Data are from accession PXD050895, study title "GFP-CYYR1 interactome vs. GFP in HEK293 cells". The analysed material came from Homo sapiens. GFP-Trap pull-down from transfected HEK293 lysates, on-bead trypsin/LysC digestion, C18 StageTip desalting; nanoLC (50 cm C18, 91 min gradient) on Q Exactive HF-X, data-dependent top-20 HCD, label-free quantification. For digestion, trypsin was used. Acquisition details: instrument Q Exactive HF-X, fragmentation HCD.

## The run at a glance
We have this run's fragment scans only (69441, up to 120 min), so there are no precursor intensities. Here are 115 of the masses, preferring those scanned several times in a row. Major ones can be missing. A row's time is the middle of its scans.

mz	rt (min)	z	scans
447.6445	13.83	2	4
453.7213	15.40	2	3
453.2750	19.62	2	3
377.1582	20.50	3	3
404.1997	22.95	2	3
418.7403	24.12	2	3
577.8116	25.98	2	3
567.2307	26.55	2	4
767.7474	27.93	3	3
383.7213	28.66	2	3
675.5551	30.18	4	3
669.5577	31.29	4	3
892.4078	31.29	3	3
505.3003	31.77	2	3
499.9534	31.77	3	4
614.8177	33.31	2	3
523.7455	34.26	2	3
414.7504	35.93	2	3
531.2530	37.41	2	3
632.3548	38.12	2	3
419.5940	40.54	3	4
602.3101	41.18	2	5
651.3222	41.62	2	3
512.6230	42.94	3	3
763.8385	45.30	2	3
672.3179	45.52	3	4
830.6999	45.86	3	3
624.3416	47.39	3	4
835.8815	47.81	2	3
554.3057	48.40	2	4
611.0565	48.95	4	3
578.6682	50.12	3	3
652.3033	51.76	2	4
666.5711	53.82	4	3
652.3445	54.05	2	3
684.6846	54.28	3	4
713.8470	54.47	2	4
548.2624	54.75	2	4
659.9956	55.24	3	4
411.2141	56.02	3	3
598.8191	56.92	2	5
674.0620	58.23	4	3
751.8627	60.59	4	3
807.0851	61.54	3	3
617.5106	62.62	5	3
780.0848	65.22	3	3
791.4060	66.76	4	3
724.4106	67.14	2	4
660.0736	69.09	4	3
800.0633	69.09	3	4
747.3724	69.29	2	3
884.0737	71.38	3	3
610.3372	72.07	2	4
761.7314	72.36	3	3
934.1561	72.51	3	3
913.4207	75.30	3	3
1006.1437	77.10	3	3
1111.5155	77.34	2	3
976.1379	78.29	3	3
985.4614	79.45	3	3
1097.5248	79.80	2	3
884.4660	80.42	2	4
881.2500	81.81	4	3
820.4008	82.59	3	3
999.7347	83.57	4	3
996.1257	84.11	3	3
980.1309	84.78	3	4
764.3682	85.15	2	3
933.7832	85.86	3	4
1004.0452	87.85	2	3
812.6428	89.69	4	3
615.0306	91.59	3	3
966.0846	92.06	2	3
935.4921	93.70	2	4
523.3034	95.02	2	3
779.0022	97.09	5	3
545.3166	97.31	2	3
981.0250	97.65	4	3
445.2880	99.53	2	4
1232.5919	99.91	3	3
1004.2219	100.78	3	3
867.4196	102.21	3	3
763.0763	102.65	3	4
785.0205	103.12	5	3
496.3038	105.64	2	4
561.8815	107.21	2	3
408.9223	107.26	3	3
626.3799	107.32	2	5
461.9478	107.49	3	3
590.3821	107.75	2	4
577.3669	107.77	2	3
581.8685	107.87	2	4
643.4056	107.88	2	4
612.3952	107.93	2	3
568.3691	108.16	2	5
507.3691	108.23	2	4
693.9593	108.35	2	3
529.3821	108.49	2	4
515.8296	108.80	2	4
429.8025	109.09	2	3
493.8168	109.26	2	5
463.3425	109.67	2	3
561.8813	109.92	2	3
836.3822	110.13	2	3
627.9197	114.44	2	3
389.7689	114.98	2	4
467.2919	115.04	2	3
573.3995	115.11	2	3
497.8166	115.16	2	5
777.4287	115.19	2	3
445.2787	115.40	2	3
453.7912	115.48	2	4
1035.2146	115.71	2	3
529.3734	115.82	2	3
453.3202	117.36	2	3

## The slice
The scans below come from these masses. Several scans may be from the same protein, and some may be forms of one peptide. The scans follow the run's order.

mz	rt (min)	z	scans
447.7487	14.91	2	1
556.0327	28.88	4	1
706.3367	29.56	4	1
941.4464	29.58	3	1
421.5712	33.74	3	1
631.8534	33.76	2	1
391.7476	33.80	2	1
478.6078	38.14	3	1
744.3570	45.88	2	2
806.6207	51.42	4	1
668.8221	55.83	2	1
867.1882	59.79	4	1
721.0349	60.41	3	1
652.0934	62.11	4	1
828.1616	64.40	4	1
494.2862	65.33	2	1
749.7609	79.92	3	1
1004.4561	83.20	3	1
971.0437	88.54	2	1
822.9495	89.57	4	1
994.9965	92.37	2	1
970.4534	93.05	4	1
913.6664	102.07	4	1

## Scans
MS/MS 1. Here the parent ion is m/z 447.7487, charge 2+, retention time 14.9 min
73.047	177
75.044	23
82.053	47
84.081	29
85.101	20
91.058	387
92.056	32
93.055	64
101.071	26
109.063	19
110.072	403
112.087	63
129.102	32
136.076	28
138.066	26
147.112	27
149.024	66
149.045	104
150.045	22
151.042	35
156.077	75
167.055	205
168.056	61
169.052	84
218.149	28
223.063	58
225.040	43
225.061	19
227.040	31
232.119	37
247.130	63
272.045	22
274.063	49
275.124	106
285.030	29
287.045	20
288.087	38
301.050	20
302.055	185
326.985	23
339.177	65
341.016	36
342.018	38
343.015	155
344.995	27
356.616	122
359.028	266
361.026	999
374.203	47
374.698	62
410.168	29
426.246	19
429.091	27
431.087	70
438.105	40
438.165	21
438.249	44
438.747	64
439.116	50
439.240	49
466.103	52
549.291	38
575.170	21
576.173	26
Candidate peptides:
- RGTPHQAK	high
From: Sister chromatid cohesion protein PDS5 homolog A (PDS5A, Q29RF7)
Peak labels:
84.081 → immonium K-NH3
101.071 → immonium Q
110.072 → immonium H
112.087 → immonium R-NH3
129.102 → y1-H2O
147.112 → y1
218.149 → y2
339.177 → b6 2+
374.698 → b7 2+
438.747 → precursor-H2O 2+
439.240 → precursor-NH3 2+
549.291 → b5

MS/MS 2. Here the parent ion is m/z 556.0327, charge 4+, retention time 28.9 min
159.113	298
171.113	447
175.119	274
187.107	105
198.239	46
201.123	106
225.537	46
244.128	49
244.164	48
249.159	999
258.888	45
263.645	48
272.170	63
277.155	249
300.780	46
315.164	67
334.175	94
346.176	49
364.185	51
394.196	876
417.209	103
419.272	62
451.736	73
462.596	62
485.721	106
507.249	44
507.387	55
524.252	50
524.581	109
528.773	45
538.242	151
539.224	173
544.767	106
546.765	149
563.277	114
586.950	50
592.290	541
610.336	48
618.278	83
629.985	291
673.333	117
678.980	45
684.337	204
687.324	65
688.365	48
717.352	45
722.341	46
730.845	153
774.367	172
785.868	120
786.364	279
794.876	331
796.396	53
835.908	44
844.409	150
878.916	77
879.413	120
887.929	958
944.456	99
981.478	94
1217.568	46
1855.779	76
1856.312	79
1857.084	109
Candidate peptides:
- AVYISVQDKEGEKGVNNGGEK	very high
From: Protein PBDC1 (PBDC1, Q9BVG4)
Peak labels:
159.113 → internal SV-CO
171.113 → b2
187.107 → internal SV
201.123 → internal IS
244.128 → internal DK
249.159 → internal YI-CO
277.155 → internal YI
315.164 → y3-H2O
334.175 → b3
346.176 → internal YIS-H2O
364.185 → internal YIS
451.736 → y9 2+
507.249 → y10-H2O 2+
544.767 → y11 2+
563.277 → y16 3+
592.290 → y17 3+
618.278 → y6
629.985 → y18 3+
673.333 → y13 2+
684.337 → y19 3+
717.352 → y7
722.341 → y14-NH3 2+
730.845 → y14 2+
774.367 → y8
785.868 → y15-H2O 2+
786.364 → y15-NH3 2+
794.876 → y15 2+
835.908 → y16-NH3 2+
844.409 → y16 2+
878.916 → y17-H2O 2+
879.413 → y17-NH3 2+
887.929 → y17 2+
944.456 → y18 2+
1217.568 → y12

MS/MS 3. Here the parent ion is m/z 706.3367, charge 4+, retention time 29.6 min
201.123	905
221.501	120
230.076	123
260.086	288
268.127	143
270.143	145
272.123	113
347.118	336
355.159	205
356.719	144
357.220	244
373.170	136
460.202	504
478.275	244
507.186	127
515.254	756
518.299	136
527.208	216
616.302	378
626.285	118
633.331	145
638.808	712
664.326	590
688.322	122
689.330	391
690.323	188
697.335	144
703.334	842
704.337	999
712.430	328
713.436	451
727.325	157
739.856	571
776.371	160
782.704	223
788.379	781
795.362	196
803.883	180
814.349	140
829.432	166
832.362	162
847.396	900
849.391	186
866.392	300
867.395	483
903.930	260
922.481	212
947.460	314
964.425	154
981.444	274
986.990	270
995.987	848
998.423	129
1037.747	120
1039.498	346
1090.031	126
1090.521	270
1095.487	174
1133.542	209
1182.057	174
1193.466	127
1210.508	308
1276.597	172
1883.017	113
Candidate peptides:
- LSSGDPSTSPSLSQTTPSKDTDDQSRK	very high
From: Protein phosphatase EYA3 (EYA3, Q99504)
Peak labels:
201.123 → b2
260.086 → internal SGD
270.143 → b3-H2O
272.123 → internal SPS
347.118 → internal SSGD
373.170 → internal PSTS
460.202 → b5
518.299 → y4
616.302 → y5-NH3
626.285 → b7-H2O
633.331 → y5
638.808 → y11 2+
664.326 → y18 3+
689.330 → y12 2+
727.325 → b8-H2O
739.856 → y13 2+
788.379 → y22 3+
795.362 → y14-NH3 2+
803.883 → y14 2+
814.349 → b9-H2O
832.362 → b9
847.396 → y15 2+
849.391 → y7
903.930 → y16 2+
947.460 → y17 2+
964.425 → y8
986.990 → y18-H2O 2+
995.987 → y18 2+
998.423 → b11-H2O
1039.498 → y19 2+
1090.031 → y20 2+
1095.487 → b22 2+
1133.542 → y21 2+
1182.057 → y22 2+
1276.597 → y11

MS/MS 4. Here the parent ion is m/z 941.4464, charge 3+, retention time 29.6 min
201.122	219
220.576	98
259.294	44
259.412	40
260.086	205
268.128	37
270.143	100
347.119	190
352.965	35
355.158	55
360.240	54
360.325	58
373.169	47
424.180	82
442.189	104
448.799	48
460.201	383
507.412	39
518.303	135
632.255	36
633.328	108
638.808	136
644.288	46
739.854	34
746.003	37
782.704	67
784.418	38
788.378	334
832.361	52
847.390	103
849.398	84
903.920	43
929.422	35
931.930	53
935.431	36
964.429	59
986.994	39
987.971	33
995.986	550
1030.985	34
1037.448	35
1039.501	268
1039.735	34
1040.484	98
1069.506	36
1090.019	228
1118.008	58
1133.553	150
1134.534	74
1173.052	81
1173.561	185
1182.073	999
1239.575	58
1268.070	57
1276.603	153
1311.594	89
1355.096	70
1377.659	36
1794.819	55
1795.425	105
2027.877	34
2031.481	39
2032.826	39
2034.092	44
Same neutral mass as scan 3, at another charge and at about the same time. Shared peaks include scan 3's y11 2+, y13 2+, y15 2+, y18 2+, y19 2+, y20 2+, y21 2+ and y22 2+.
Candidate peptides:
- LSSGDPSTSPSLSQTTPSKDTDDQSRK	very high
From: Protein phosphatase EYA3 (EYA3, Q99504)
Peak labels:
201.122 → b2
260.086 → internal SGD
270.143 → b3-H2O
347.119 → internal SSGD
373.169 → internal PSTS
442.189 → b5-H2O
460.201 → b5
518.303 → y4
633.328 → y5
638.808 → y11 2+
644.288 → b7
739.854 → y13 2+
832.361 → b9
847.390 → y15 2+
849.398 → y7
929.422 → b10
935.431 → precursor-H2O 3+
964.429 → y8
986.994 → y18-H2O 2+
995.986 → y18 2+
1030.985 → y19-NH3 2+
1039.501 → y19 2+
1090.019 → y20 2+
1133.553 → y21 2+
1173.052 → y22-H2O 2+
1173.561 → y22-NH3 2+
1182.073 → y22 2+
1239.575 → y23 2+
1268.070 → y24 2+
1276.603 → y11
1311.594 → y25 2+
1355.096 → y26 2+
1377.659 → y12

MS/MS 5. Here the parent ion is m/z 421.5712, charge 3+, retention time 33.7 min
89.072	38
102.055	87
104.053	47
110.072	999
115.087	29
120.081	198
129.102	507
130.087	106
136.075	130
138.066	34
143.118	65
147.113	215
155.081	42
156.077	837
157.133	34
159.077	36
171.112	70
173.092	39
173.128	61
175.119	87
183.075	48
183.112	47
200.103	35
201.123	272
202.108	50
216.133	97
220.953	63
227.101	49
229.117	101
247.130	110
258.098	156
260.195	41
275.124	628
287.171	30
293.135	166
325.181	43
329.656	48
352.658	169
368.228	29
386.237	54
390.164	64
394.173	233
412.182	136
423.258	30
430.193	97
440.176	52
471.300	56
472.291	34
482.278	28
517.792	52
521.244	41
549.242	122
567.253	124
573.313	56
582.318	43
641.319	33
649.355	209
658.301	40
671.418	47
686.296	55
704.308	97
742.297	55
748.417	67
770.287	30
Candidate peptides:
- VEASKVPEYIK	very high
From: PHD finger protein 10 (PHF10, Q8WUB8)
Peak labels:
102.055 → immonium E
129.102 → y1-H2O
130.087 → y1-NH3
136.075 → immonium Y
147.113 → y1
201.123 → a2
229.117 → b2
260.195 → y2
325.181 → y5 2+
423.258 → y3
482.278 → y8 2+
517.792 → y9 2+
573.313 → y10-H2O 2+
582.318 → y10 2+
649.355 → y5
748.417 → y6

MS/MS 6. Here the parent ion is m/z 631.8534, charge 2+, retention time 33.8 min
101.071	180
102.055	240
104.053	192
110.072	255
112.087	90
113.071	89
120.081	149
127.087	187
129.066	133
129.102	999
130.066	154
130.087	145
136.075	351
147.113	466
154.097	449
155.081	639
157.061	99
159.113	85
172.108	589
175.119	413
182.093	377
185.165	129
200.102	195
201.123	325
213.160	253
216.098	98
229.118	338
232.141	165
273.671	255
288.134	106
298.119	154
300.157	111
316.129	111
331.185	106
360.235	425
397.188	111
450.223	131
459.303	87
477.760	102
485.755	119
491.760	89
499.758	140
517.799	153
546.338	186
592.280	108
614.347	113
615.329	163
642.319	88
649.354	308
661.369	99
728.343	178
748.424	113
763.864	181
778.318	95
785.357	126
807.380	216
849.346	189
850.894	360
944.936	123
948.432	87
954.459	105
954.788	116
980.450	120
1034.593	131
The same neutral mass as scan 5, at another charge and at about the same time. Shared peaks include that scan's b2, y1, y5, y6 and y9 2+.
Candidate peptides:
- VEASKVPEYIK	very high
From: PHD finger protein 10 (PHF10, Q8WUB8)
Peak labels:
102.055 → immonium E
129.102 → y1-H2O
130.087 → y1-NH3
136.075 → immonium Y
147.113 → y1
201.123 → a2
229.118 → b2
300.157 → b3
517.799 → y9 2+
614.347 → b6
649.354 → y5
748.424 → y6
1034.593 → y9

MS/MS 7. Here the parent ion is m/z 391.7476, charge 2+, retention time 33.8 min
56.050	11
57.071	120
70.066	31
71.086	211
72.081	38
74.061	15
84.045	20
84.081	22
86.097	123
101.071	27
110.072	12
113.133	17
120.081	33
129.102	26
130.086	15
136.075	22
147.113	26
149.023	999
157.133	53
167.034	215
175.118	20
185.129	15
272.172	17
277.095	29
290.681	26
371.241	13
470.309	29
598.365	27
Candidate peptides:
- ALQVVPR	very high
From: RNA polymerase II-associated protein 1 (RPAP1, Q9BWH6)
Peak labels:
70.066 → immonium P
72.081 → immonium V
84.045 → immonium Q-NH3
86.097 → immonium L/I
101.071 → immonium Q
157.133 → a2
175.118 → y1
185.129 → b2
272.172 → y2
371.241 → y3
470.309 → y4
598.365 → y5

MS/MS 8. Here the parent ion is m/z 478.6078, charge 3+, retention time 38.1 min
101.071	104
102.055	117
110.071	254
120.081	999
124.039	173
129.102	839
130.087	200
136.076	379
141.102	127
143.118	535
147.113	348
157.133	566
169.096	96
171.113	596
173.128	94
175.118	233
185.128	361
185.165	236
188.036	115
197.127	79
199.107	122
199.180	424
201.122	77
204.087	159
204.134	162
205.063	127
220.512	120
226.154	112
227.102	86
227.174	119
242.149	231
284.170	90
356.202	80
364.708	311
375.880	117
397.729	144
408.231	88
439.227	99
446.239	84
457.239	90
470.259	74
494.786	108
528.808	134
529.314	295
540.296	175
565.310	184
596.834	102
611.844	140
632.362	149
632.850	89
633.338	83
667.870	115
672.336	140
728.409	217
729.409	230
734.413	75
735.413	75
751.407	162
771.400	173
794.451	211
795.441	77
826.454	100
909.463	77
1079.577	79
Candidate peptides:
- VAALGLDPDKHLGK	very high
From: Diphthine--ammonia ligase (DPH6, Q7L8W6)
Peak labels:
110.071 → immonium H
129.102 → y1-H2O
130.087 → y1-NH3
143.118 → a2
147.113 → y1
171.113 → b2
204.134 → y2
242.149 → b3
397.729 → y7 2+
446.239 → y8-H2O 2+
540.296 → y10 2+
596.834 → y11 2+
632.362 → y12 2+
667.870 → y13 2+
794.451 → y7
1079.577 → y10

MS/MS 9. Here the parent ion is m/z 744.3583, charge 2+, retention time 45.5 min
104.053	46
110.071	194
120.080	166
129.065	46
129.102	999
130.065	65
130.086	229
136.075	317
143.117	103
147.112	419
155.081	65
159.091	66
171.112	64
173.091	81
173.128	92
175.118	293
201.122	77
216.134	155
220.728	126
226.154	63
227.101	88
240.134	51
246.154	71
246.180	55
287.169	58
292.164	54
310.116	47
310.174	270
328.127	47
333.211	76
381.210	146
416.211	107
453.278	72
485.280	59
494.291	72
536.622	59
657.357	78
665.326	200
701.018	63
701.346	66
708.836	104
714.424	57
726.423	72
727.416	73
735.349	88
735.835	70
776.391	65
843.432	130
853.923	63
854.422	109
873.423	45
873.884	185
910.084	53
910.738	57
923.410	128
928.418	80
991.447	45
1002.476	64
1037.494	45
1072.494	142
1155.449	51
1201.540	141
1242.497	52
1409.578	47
Candidate peptides:
- ASKENDWYLAYK	very high
From: DNA mismatch repair protein Msh2 (MSH2, P43246)
Peak labels:
129.102 → y1-H2O
130.086 → y1-NH3
136.075 → immonium Y
147.112 → y1
159.091 → immonium W
287.169 → b3
292.164 → y2-H2O
310.174 → y2
381.210 → y3
416.211 → b4
494.291 → y4
657.357 → y5
665.326 → y10 2+
708.836 → y11 2+
735.349 → precursor-H2O 2+
735.835 → precursor-NH3 2+
843.432 → y6
1072.494 → y8
1201.540 → y9

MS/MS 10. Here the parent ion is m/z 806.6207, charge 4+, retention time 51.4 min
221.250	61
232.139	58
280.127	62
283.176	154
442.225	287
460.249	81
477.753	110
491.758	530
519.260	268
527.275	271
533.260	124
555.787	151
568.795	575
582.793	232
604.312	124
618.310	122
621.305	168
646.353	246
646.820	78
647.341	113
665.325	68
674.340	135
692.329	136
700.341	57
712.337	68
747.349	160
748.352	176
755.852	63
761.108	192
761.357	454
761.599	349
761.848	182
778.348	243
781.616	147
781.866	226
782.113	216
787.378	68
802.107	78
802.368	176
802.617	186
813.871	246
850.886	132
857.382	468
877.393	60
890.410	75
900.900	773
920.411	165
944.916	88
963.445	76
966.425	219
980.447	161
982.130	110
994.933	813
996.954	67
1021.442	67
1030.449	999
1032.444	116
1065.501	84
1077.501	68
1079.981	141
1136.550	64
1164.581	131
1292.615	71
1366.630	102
Candidate peptides:
- LHAVDEELASSPVCMDSFQPMDDSLIAFR	low
From: GON-4-like protein (GON4L, Q3T8J9), if the peptide is right
Peak labels:
533.260 → b10 2+
582.793 → y10 2+
646.820 → y11 2+
665.325 → b6
778.348 → y28 4+
802.107 → precursor-H2O 4+
802.368 → precursor-NH3 4+
802.617 → precursor-NH3 4+ iso1
966.425 → b18 2+
1021.442 → b19-H2O 2+
1030.449 → b19 2+
1065.501 → b10
1079.981 → y19 2+
1164.581 → y10
1292.615 → y11

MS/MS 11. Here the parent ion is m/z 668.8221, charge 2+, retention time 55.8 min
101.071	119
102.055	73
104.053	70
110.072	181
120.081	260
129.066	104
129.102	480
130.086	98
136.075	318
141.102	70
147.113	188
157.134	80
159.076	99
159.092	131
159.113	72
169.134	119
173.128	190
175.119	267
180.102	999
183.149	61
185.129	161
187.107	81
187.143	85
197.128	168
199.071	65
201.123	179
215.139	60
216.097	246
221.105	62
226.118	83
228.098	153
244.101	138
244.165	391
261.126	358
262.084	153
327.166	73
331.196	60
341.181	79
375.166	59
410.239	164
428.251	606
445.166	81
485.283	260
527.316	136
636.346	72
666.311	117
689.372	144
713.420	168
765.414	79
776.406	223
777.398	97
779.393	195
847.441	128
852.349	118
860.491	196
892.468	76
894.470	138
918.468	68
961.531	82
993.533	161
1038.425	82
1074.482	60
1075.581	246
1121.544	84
Candidate peptides:
- TNNDILSSCEIK	high
From: Syntaxin-binding protein 4 (STXBP4, Q6ZWJ1)
Peak labels:
102.055 → immonium E
129.102 → y1-H2O
130.086 → y1-NH3
147.113 → y1
199.071 → b2-NH3
216.097 → b2
445.166 → b4
666.311 → y6
779.393 → y7
892.468 → y8
1121.544 → y10
Likely co-fragmented peptide: IM[Oxidation]NTFSVVPSPK [z=2] - y2 244.165, b2 261.126, y3 331.196, b3 375.166, y4 428.251, y5 527.316, y7 713.420, y9 961.531, y10 1075.581

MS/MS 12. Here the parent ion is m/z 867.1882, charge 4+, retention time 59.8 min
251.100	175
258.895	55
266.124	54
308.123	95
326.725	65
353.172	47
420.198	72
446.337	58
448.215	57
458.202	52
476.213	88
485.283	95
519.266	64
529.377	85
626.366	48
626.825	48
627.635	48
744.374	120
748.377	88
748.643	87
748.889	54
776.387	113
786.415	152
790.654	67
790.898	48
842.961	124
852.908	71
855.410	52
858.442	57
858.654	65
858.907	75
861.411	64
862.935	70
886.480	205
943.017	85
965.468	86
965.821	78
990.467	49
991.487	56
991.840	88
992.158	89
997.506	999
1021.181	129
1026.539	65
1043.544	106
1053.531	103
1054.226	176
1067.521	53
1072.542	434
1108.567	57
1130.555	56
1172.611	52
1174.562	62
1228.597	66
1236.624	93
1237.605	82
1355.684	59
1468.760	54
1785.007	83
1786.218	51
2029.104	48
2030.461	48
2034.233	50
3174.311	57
Candidate peptides:
- SYGPAPGAGHVQEESNLSLQALESRQDDILKR	high
From: Aminoacyl tRNA synthase complex-interacting multifunctional protein 2 (AIMP2, Q13155)
Peak labels:
251.100 → b2
266.124 → internal AGH
308.123 → b3
420.198 → internal PGAGH
448.215 → a5
458.202 → b5-H2O
476.213 → b5
519.266 → internal PGAGHV
529.377 → y4
786.415 → y13 2+
842.961 → y14 2+
862.935 → precursor-NH3 4+
886.480 → y15 2+
943.017 → y16 2+
997.506 → y27 3+
1021.181 → y28 3+
1043.544 → y18 2+
1053.531 → y29 3+
1072.542 → y30 3+
1172.611 → y20 2+
1236.624 → y21 2+

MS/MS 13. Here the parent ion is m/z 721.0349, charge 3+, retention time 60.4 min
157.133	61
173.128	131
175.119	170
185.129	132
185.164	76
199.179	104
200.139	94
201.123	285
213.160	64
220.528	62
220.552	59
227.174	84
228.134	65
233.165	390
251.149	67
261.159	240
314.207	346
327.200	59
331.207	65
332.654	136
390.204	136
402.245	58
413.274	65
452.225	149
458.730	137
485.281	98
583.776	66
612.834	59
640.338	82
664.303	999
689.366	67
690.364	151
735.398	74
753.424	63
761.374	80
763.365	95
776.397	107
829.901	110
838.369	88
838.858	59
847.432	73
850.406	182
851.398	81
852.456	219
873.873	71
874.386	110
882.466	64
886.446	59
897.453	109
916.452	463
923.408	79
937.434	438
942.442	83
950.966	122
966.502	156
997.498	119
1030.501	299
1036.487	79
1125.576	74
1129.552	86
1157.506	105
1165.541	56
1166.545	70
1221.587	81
Candidate peptides:
- FLELHLEDKVSSVPDNYR	very high
From: Diphthine--ammonia ligase (DPH6, Q7L8W6)
Peak labels:
175.119 → y1
233.165 → a2
251.149 → internal LH
261.159 → b2
332.654 → y5 2+
390.204 → b3
452.225 → y3
485.281 → b4-H2O
612.834 → b10 2+
640.338 → b5
664.303 → y5
753.424 → b6
761.374 → y13 2+
763.365 → y6
829.901 → y14 2+
850.406 → y7
882.466 → b7
886.446 → y15 2+
937.434 → y8
942.442 → y16-NH3 2+
950.966 → y16 2+
997.498 → b8
1036.487 → y9
1125.576 → b9

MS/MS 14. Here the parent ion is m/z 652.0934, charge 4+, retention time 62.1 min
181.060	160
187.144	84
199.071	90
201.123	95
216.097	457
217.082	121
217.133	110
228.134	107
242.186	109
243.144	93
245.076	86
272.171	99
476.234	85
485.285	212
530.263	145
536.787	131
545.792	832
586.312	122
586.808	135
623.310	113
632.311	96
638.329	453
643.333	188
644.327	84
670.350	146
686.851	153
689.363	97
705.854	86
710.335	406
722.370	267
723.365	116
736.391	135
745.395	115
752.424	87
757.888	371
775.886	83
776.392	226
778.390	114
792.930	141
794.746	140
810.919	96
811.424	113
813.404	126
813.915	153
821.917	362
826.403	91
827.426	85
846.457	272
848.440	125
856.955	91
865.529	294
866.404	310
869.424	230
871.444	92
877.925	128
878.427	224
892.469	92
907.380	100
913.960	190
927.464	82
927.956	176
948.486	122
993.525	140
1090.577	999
Candidate peptides:
- LKPGDQLVSVNKESMIGVSFEEAK	high
From: Syntaxin-binding protein 4 (STXBP4, Q6ZWJ1)
Peak labels:
201.123 → y2-NH3
242.186 → b2
476.234 → y4
623.310 → y5
710.335 → y6
752.424 → b7
775.886 → y14-H2O 2+
813.915 → b15 2+
869.424 → y16-NH3 2+
877.925 → y16 2+
878.427 → y16 2+ iso1
927.464 → y17 2+

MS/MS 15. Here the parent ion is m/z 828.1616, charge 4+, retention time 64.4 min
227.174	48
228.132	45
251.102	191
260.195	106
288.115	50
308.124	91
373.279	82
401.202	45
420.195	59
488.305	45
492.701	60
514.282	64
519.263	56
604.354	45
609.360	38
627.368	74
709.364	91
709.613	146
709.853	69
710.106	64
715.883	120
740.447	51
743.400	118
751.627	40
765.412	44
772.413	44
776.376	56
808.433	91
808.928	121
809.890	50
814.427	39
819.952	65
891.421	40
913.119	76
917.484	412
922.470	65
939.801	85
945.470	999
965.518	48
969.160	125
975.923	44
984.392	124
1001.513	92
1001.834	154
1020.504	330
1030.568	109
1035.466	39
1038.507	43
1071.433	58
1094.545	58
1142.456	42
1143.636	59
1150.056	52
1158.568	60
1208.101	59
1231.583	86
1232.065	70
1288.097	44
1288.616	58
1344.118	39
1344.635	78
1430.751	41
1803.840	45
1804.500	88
Relative to scan 12, the neutral mass is about 156.11 Da lighter. Shared peaks include scan 12's b2 and b3. Moved by the same mass, divided by the ion's charge: that scan's y4 to 373.279 (y3 here), y15 2+ to 808.433 (y14 2+ here), y20 2+ to 1094.545 (y19 2+ here), y21 2+ to 1158.568 (y20 2+ here), y27 3+ to 945.470 (y26 3+ here).
Candidate peptides:
- SYGPAPGAGHVQEESNLSLQALESRQDDILK	high
From: Aminoacyl tRNA synthase complex-interacting multifunctional protein 2 (AIMP2, Q13155)
Peak labels:
228.132 → internal VQ
251.102 → b2
260.195 → y2
308.124 → b3
373.279 → y3
401.202 → internal ALES
420.195 → internal PGAGH
488.305 → y4
519.263 → internal PGAGHV
808.433 → y14 2+
808.928 → y14 2+ iso1
891.421 → b18 2+
913.119 → y25 3+
945.470 → y26 3+
965.518 → y17 2+
969.160 → y27 3+
1001.513 → y28 3+
1020.504 → y29 3+
1038.507 → b21-H2O 2+
1094.545 → y19 2+
1150.056 → y20-NH3 2+
1158.568 → y20 2+
1208.101 → y21 2+
Likely co-fragmented peptide: LLTGELLPTDGMIRK [z=2] - b2 227.174, b5 514.282, y5 604.354, b6 627.368, b7 740.447, y8 917.484, y9 1030.568, y13 1430.751

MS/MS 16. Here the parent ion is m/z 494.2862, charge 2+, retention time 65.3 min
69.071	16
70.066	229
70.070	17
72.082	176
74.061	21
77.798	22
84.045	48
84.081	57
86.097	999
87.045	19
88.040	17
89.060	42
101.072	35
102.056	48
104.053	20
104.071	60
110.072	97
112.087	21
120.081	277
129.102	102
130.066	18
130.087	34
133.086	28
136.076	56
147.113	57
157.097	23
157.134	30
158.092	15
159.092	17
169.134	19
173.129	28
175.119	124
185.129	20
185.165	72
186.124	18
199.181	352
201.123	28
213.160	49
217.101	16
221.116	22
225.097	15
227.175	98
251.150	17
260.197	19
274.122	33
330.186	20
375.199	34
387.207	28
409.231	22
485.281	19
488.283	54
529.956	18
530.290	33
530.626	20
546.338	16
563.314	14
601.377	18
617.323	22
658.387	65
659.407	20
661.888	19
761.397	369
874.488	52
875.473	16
Candidate peptides:
- LLCGLLAER	very high
From: Macrophage migration inhibitory factor (MIF, P14174)
Peak labels:
84.045 → immonium E-H2O
86.097 → immonium L/I
102.056 → immonium E
112.087 → immonium R-NH3
157.134 → internal LA-CO
158.092 → y1-NH3
175.119 → y1
185.129 → internal LA
199.181 → a2
217.101 → internal LC
227.175 → b2
274.122 → internal LCG
330.186 → b3
375.199 → y3
387.207 → b4
485.281 → precursor-H2O 2+
488.283 → y4
658.387 → y6
761.397 → y7
874.488 → y8

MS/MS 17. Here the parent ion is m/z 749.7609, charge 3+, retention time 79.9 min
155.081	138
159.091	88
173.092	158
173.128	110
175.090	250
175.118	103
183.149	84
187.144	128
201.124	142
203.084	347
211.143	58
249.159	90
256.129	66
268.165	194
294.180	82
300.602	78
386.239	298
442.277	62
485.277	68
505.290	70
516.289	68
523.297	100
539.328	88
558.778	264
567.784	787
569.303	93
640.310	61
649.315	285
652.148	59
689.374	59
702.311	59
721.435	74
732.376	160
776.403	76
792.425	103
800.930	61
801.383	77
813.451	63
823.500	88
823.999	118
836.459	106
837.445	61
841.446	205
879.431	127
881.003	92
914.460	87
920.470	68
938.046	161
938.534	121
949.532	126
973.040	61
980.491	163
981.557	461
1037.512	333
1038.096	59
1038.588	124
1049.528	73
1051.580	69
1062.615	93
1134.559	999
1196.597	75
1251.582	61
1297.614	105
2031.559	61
Candidate peptides:
- ATISNDGATILKLLDVVHPAAK	very high
From: T-complex protein 1 subunit eta (CCT7, Q99832)
Peak labels:
155.081 → b2-H2O
173.092 → b2
201.124 → y2-NH3
268.165 → b3-H2O
386.239 → y4
523.297 → y5
721.435 → y7
813.451 → b16 2+
823.500 → y16 2+
823.999 → y16 2+ iso1
836.459 → y8
881.003 → y17 2+
938.046 → y18 2+
949.532 → y9
973.040 → y19-NH3 2+
981.557 → y19 2+
1038.096 → y20 2+
1038.588 → y20 2+ iso1
1062.615 → y10
Likely co-fragmented peptide: AMYPGTFYFQFK [z=2] - b2 203.084, y2 294.180, y4 569.303, y6 879.431, y7 980.491, y8 1037.512, y9 1134.559, y10 1297.614

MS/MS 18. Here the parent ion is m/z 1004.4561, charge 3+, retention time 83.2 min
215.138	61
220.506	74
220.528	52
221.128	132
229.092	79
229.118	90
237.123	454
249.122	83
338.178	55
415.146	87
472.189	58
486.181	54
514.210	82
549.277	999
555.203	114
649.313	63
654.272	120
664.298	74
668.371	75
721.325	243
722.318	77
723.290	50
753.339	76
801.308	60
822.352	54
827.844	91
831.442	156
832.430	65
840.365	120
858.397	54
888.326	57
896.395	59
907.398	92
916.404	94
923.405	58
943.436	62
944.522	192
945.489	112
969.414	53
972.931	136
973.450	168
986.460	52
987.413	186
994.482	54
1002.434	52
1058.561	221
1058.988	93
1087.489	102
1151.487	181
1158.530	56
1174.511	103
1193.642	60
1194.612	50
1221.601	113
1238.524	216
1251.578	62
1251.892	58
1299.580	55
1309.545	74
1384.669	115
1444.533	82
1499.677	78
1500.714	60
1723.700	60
Candidate peptides:
- ISPDRVYINYYDM[Oxidation]NAANVGWNNSTFA	high
From: Macrophage migration inhibitory factor (MIF, P14174)
Peak labels:
237.123 → y2
338.178 → y3
668.371 → b6
822.352 → y7-NH3
831.442 → b7
896.395 → y8
907.398 → b15-H2O 2+
916.404 → b15 2+
943.436 → b16-NH3 2+
944.522 → b8
1058.561 → b9
1251.578 → y12
1384.669 → b11

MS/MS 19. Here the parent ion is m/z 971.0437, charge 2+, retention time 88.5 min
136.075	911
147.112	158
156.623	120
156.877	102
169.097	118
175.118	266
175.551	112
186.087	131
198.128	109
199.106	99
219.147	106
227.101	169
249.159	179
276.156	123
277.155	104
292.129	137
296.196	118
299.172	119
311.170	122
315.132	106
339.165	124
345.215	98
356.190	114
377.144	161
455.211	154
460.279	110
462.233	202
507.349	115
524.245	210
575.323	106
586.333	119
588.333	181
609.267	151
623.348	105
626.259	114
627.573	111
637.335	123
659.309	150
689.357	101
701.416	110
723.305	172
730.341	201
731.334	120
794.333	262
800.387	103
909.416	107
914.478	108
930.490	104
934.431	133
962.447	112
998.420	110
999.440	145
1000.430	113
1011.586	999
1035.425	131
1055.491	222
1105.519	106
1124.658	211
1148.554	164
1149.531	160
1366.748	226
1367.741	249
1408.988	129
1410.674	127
Candidate peptides:
- LYQGINQLPNVIQALEK	very high
From: DNA mismatch repair protein Msh2 (MSH2, P43246)
Peak labels:
136.075 → immonium Y
147.112 → y1
249.159 → a2
276.156 → y2
277.155 → b2
299.172 → internal QGI
311.170 → internal PNV
356.190 → internal INQ
460.279 → y4
462.233 → b4
575.323 → b5
588.333 → y5
623.348 → internal PNVIQA
689.357 → b6
701.416 → y6
800.387 → b7-NH3
930.490 → b8
1011.586 → y9
1124.658 → y10
1366.748 → y12
1367.741 → y12 iso1

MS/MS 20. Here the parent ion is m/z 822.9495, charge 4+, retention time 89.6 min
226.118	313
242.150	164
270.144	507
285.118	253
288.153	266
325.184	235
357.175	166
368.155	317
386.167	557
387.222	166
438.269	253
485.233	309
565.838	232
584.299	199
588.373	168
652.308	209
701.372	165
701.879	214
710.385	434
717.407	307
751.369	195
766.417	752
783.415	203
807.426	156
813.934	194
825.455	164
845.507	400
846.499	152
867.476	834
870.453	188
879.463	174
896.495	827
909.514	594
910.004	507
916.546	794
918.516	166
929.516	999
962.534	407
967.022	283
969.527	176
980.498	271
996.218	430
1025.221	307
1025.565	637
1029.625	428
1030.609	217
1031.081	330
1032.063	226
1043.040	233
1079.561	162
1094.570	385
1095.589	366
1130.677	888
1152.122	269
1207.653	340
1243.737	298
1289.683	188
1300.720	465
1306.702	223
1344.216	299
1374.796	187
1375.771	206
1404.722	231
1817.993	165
Candidate peptides:
- NTSTVVSPSLLEKDPAFQMITIAKETGLGLK	very high
From: Syntaxin-binding protein 4 (STXBP4, Q6ZWJ1)
Peak labels:
270.144 → internal STV-H2O
285.118 → b3-H2O
288.153 → internal STV
386.167 → b4-H2O
387.222 → internal STVV
485.233 → b5-H2O
565.838 → y11 2+
584.299 → b6-H2O
588.373 → y6
717.407 → y7
825.455 → y15 2+
845.507 → y8
867.476 → y24 3+
896.495 → y25 3+
909.514 → y17 2+
916.546 → y9
929.516 → y26 3+
962.534 → y27 3+
967.022 → y18 2+
996.218 → y28 3+
1025.221 → y29 3+
1025.565 → y29 3+ iso1
1029.625 → y10
1031.081 → y19 2+
1095.589 → y20 2+
1130.677 → y11
1152.122 → y21 2+
1243.737 → y12
1300.720 → y24 2+
1344.216 → y25 2+
1374.796 → y13
1817.993 → y17

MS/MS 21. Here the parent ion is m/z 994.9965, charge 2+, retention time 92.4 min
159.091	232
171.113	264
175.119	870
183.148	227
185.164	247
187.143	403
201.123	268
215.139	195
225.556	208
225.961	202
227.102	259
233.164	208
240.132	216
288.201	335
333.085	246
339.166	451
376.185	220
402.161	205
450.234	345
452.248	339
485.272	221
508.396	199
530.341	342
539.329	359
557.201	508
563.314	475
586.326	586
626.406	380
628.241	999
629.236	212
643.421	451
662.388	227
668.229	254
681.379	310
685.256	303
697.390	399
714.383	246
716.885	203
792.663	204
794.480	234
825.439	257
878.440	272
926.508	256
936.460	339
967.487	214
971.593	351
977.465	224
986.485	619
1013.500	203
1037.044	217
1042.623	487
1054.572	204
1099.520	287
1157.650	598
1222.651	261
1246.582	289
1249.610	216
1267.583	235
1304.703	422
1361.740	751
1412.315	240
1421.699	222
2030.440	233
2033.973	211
Candidate peptides:
- [Gln->pyro-Glu]-QLCDNAGFDATNILNKLR	very high
From: T-complex protein 1 subunit eta (CCT7, Q99832)
Peak labels:
175.119 → y1
288.201 → y2
333.085 → internal CDN
402.161 → internal DATN
530.341 → y4
557.201 → b5
626.406 → y5-NH3
628.241 → b6
643.421 → y5
668.229 → b7-NH3
681.379 → y12 2+
685.256 → b7
716.885 → y13 2+
971.593 → y8
986.485 → precursor-NH3 2+
1042.623 → y9
1157.650 → y10
1304.703 → y11
1361.740 → y12

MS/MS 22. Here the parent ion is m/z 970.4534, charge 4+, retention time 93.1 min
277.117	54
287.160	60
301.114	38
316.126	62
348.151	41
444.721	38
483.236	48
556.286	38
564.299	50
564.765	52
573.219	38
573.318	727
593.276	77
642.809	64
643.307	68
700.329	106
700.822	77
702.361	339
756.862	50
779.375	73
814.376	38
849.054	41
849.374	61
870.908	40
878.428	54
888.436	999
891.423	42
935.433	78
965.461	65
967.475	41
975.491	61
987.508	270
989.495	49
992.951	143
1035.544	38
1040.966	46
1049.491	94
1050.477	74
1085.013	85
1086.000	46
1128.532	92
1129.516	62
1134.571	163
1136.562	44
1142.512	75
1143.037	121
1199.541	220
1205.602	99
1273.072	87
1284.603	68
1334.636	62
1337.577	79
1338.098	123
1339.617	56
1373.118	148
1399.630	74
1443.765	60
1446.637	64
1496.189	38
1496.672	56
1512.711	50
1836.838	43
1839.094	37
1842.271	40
Candidate peptides:
- ARHAQGGTWYGVDINNEDIADNFEAFVWEPAMVR	very high
From: T-complex protein 1 subunit eta (CCT7, Q99832)
Peak labels:
277.117 → internal FE
287.160 → y5 2+
301.114 → internal ADN
316.126 → internal WE
348.151 → internal FEA
444.721 → y7 2+
483.236 → b9 2+
556.286 → y5-NH3
564.299 → b5
564.765 → b10 2+
573.318 → y5
593.276 → b11 2+
642.809 → b12 2+
643.307 → b12 2+ iso1
700.329 → b13 2+
702.361 → y6
756.862 → b14 2+
849.054 → b23 3+
870.908 → b16 2+
888.436 → y7
891.423 → y15 2+
935.433 → b17 2+
965.461 → b9
987.508 → y8
992.951 → b18 2+
1040.966 → b19-NH3 2+
1049.491 → b19 2+
1085.013 → b20 2+
1128.532 → b10
1134.571 → y9
1142.512 → b21 2+
1199.541 → b22 2+
1205.602 → y10
1273.072 → b23 2+
1284.603 → b12
1334.636 → y11
1337.577 → b24 2+
1373.118 → b25 2+
1399.630 → b13
1446.637 → b26 2+
1496.189 → b27 2+
1512.711 → b14

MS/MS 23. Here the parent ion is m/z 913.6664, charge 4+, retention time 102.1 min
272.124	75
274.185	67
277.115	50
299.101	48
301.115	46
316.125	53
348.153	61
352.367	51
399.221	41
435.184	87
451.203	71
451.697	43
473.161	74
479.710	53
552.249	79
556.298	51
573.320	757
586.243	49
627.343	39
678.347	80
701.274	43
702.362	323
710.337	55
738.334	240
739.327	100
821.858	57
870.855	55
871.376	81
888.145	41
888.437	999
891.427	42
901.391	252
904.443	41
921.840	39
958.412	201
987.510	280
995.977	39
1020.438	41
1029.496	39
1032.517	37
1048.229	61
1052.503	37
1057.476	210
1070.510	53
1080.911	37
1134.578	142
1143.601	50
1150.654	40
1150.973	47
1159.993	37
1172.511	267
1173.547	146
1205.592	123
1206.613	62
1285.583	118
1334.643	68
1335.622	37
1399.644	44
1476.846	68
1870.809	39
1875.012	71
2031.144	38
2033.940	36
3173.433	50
Relative to scan 22, the neutral mass is about 227.15 Da lighter. Recurring here: scan 22's y5, y6, y7, y8, y9, y10, y11 and y15 2+. Moved by the same mass, divided by the ion's charge: scan 22's b10 to 901.391 (b8 here), b11 2+ to 479.710 (b9 2+ here), b12 to 1057.476 (b10 here), b14 to 1285.583 (b12 here), b17 2+ to 821.858 (b15 2+ here).
Candidate peptides:
- HAQGGTWYGVDINNEDIADNFEAFVWEPAMVR	very high
From: T-complex protein 1 subunit eta (CCT7, Q99832)
Peak labels:
272.124 → internal GVD
274.185 → y2
277.115 → internal FE
301.115 → internal ADN
316.125 → internal WE
348.153 → internal FEA
435.184 → internal YGVD
451.203 → b5
473.161 → internal NNED
479.710 → b9 2+
552.249 → b6
556.298 → y5-NH3
573.320 → y5
702.362 → y6
710.337 → a7
738.334 → b7
821.858 → b15 2+
870.855 → b16-NH3 2+
888.437 → y7
891.427 → y15 2+
901.391 → b8
958.412 → b9
987.510 → y8
1020.438 → b19-NH3 2+
1057.476 → b10
1134.578 → y9
1150.973 → b21-NH3 2+
1172.511 → b11
1205.592 → y10
1285.583 → b12
1334.643 → y11
1399.644 → b13
1870.809 → b17

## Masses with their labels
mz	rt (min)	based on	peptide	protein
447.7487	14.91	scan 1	RGTPHQAK	PDS5A
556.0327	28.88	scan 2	AVYISVQDKEGEKGVNNGGEK	PBDC1
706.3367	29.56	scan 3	LSSGDPSTSPSLSQTTPSKDTDDQSRK	EYA3
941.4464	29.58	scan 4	LSSGDPSTSPSLSQTTPSKDTDDQSRK	EYA3
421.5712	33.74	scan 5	VEASKVPEYIK	PHF10
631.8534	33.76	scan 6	VEASKVPEYIK	PHF10
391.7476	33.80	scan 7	ALQVVPR	RPAP1
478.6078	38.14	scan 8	VAALGLDPDKHLGK	DPH6
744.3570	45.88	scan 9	ASKENDWYLAYK	MSH2
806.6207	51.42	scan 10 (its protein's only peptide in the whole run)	LHAVDEELASSPVCMDSFQPMDDSLIAFR (uncertain)	GON4L, if the peptide is right (rests on one peptide)
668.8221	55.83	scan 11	TNNDILSSCEIK	STXBP4
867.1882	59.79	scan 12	SYGPAPGAGHVQEESNLSLQALESRQDDILKR	AIMP2
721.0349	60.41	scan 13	FLELHLEDKVSSVPDNYR	DPH6
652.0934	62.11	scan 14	LKPGDQLVSVNKESMIGVSFEEAK	STXBP4
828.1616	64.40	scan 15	SYGPAPGAGHVQEESNLSLQALESRQDDILK	AIMP2
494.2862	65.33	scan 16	LLCGLLAER	MIF
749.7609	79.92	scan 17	ATISNDGATILKLLDVVHPAAK	CCT7
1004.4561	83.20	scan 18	ISPDRVYINYYDM[Oxidation]NAANVGWNNSTFA	MIF
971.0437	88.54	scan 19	LYQGINQLPNVIQALEK	MSH2
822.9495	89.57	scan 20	NTSTVVSPSLLEKDPAFQMITIAKETGLGLK	STXBP4
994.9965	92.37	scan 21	[Gln->pyro-Glu]-QLCDNAGFDATNILNKLR	CCT7
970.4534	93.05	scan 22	ARHAQGGTWYGVDINNEDIADNFEAFVWEPAMVR	CCT7
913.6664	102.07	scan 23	HAQGGTWYGVDINNEDIADNFEAFVWEPAMVR	CCT7

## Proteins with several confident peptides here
- Scans 8 and 13: 2 peptides of Diphthine--ammonia ligase (DPH6, Q7L8W6). These scans cover residues 165-178 and 242-259 of its 267 residues.
- Scans 9 and 19: 2 peptides of DNA mismatch repair protein Msh2 (MSH2, P43246). These scans cover residues 111-122 and 407-423 of its 934 residues.
- Scans 11, 14 and 20: 3 peptides of Syntaxin-binding protein 4 (STXBP4, Q6ZWJ1). These scans cover residues 4-34, 64-87 and 157-168 of its 553 residues.
- Scans 12 and 15: 2 peptides of Aminoacyl tRNA synthase complex-interacting multifunctional protein 2 (AIMP2, Q13155). These scans cover residues 34-65 of its 320 residues.
- Scans 16 and 18: 2 peptides of Macrophage migration inhibitory factor (MIF, P14174). These scans cover residues 79-87 and 90-115 of its 115 residues.
- Scans 17, 21, 22 and 23: 4 peptides of T-complex protein 1 subunit eta (CCT7, Q99832). These scans cover residues 56-77 and 448-499 of its 543 residues.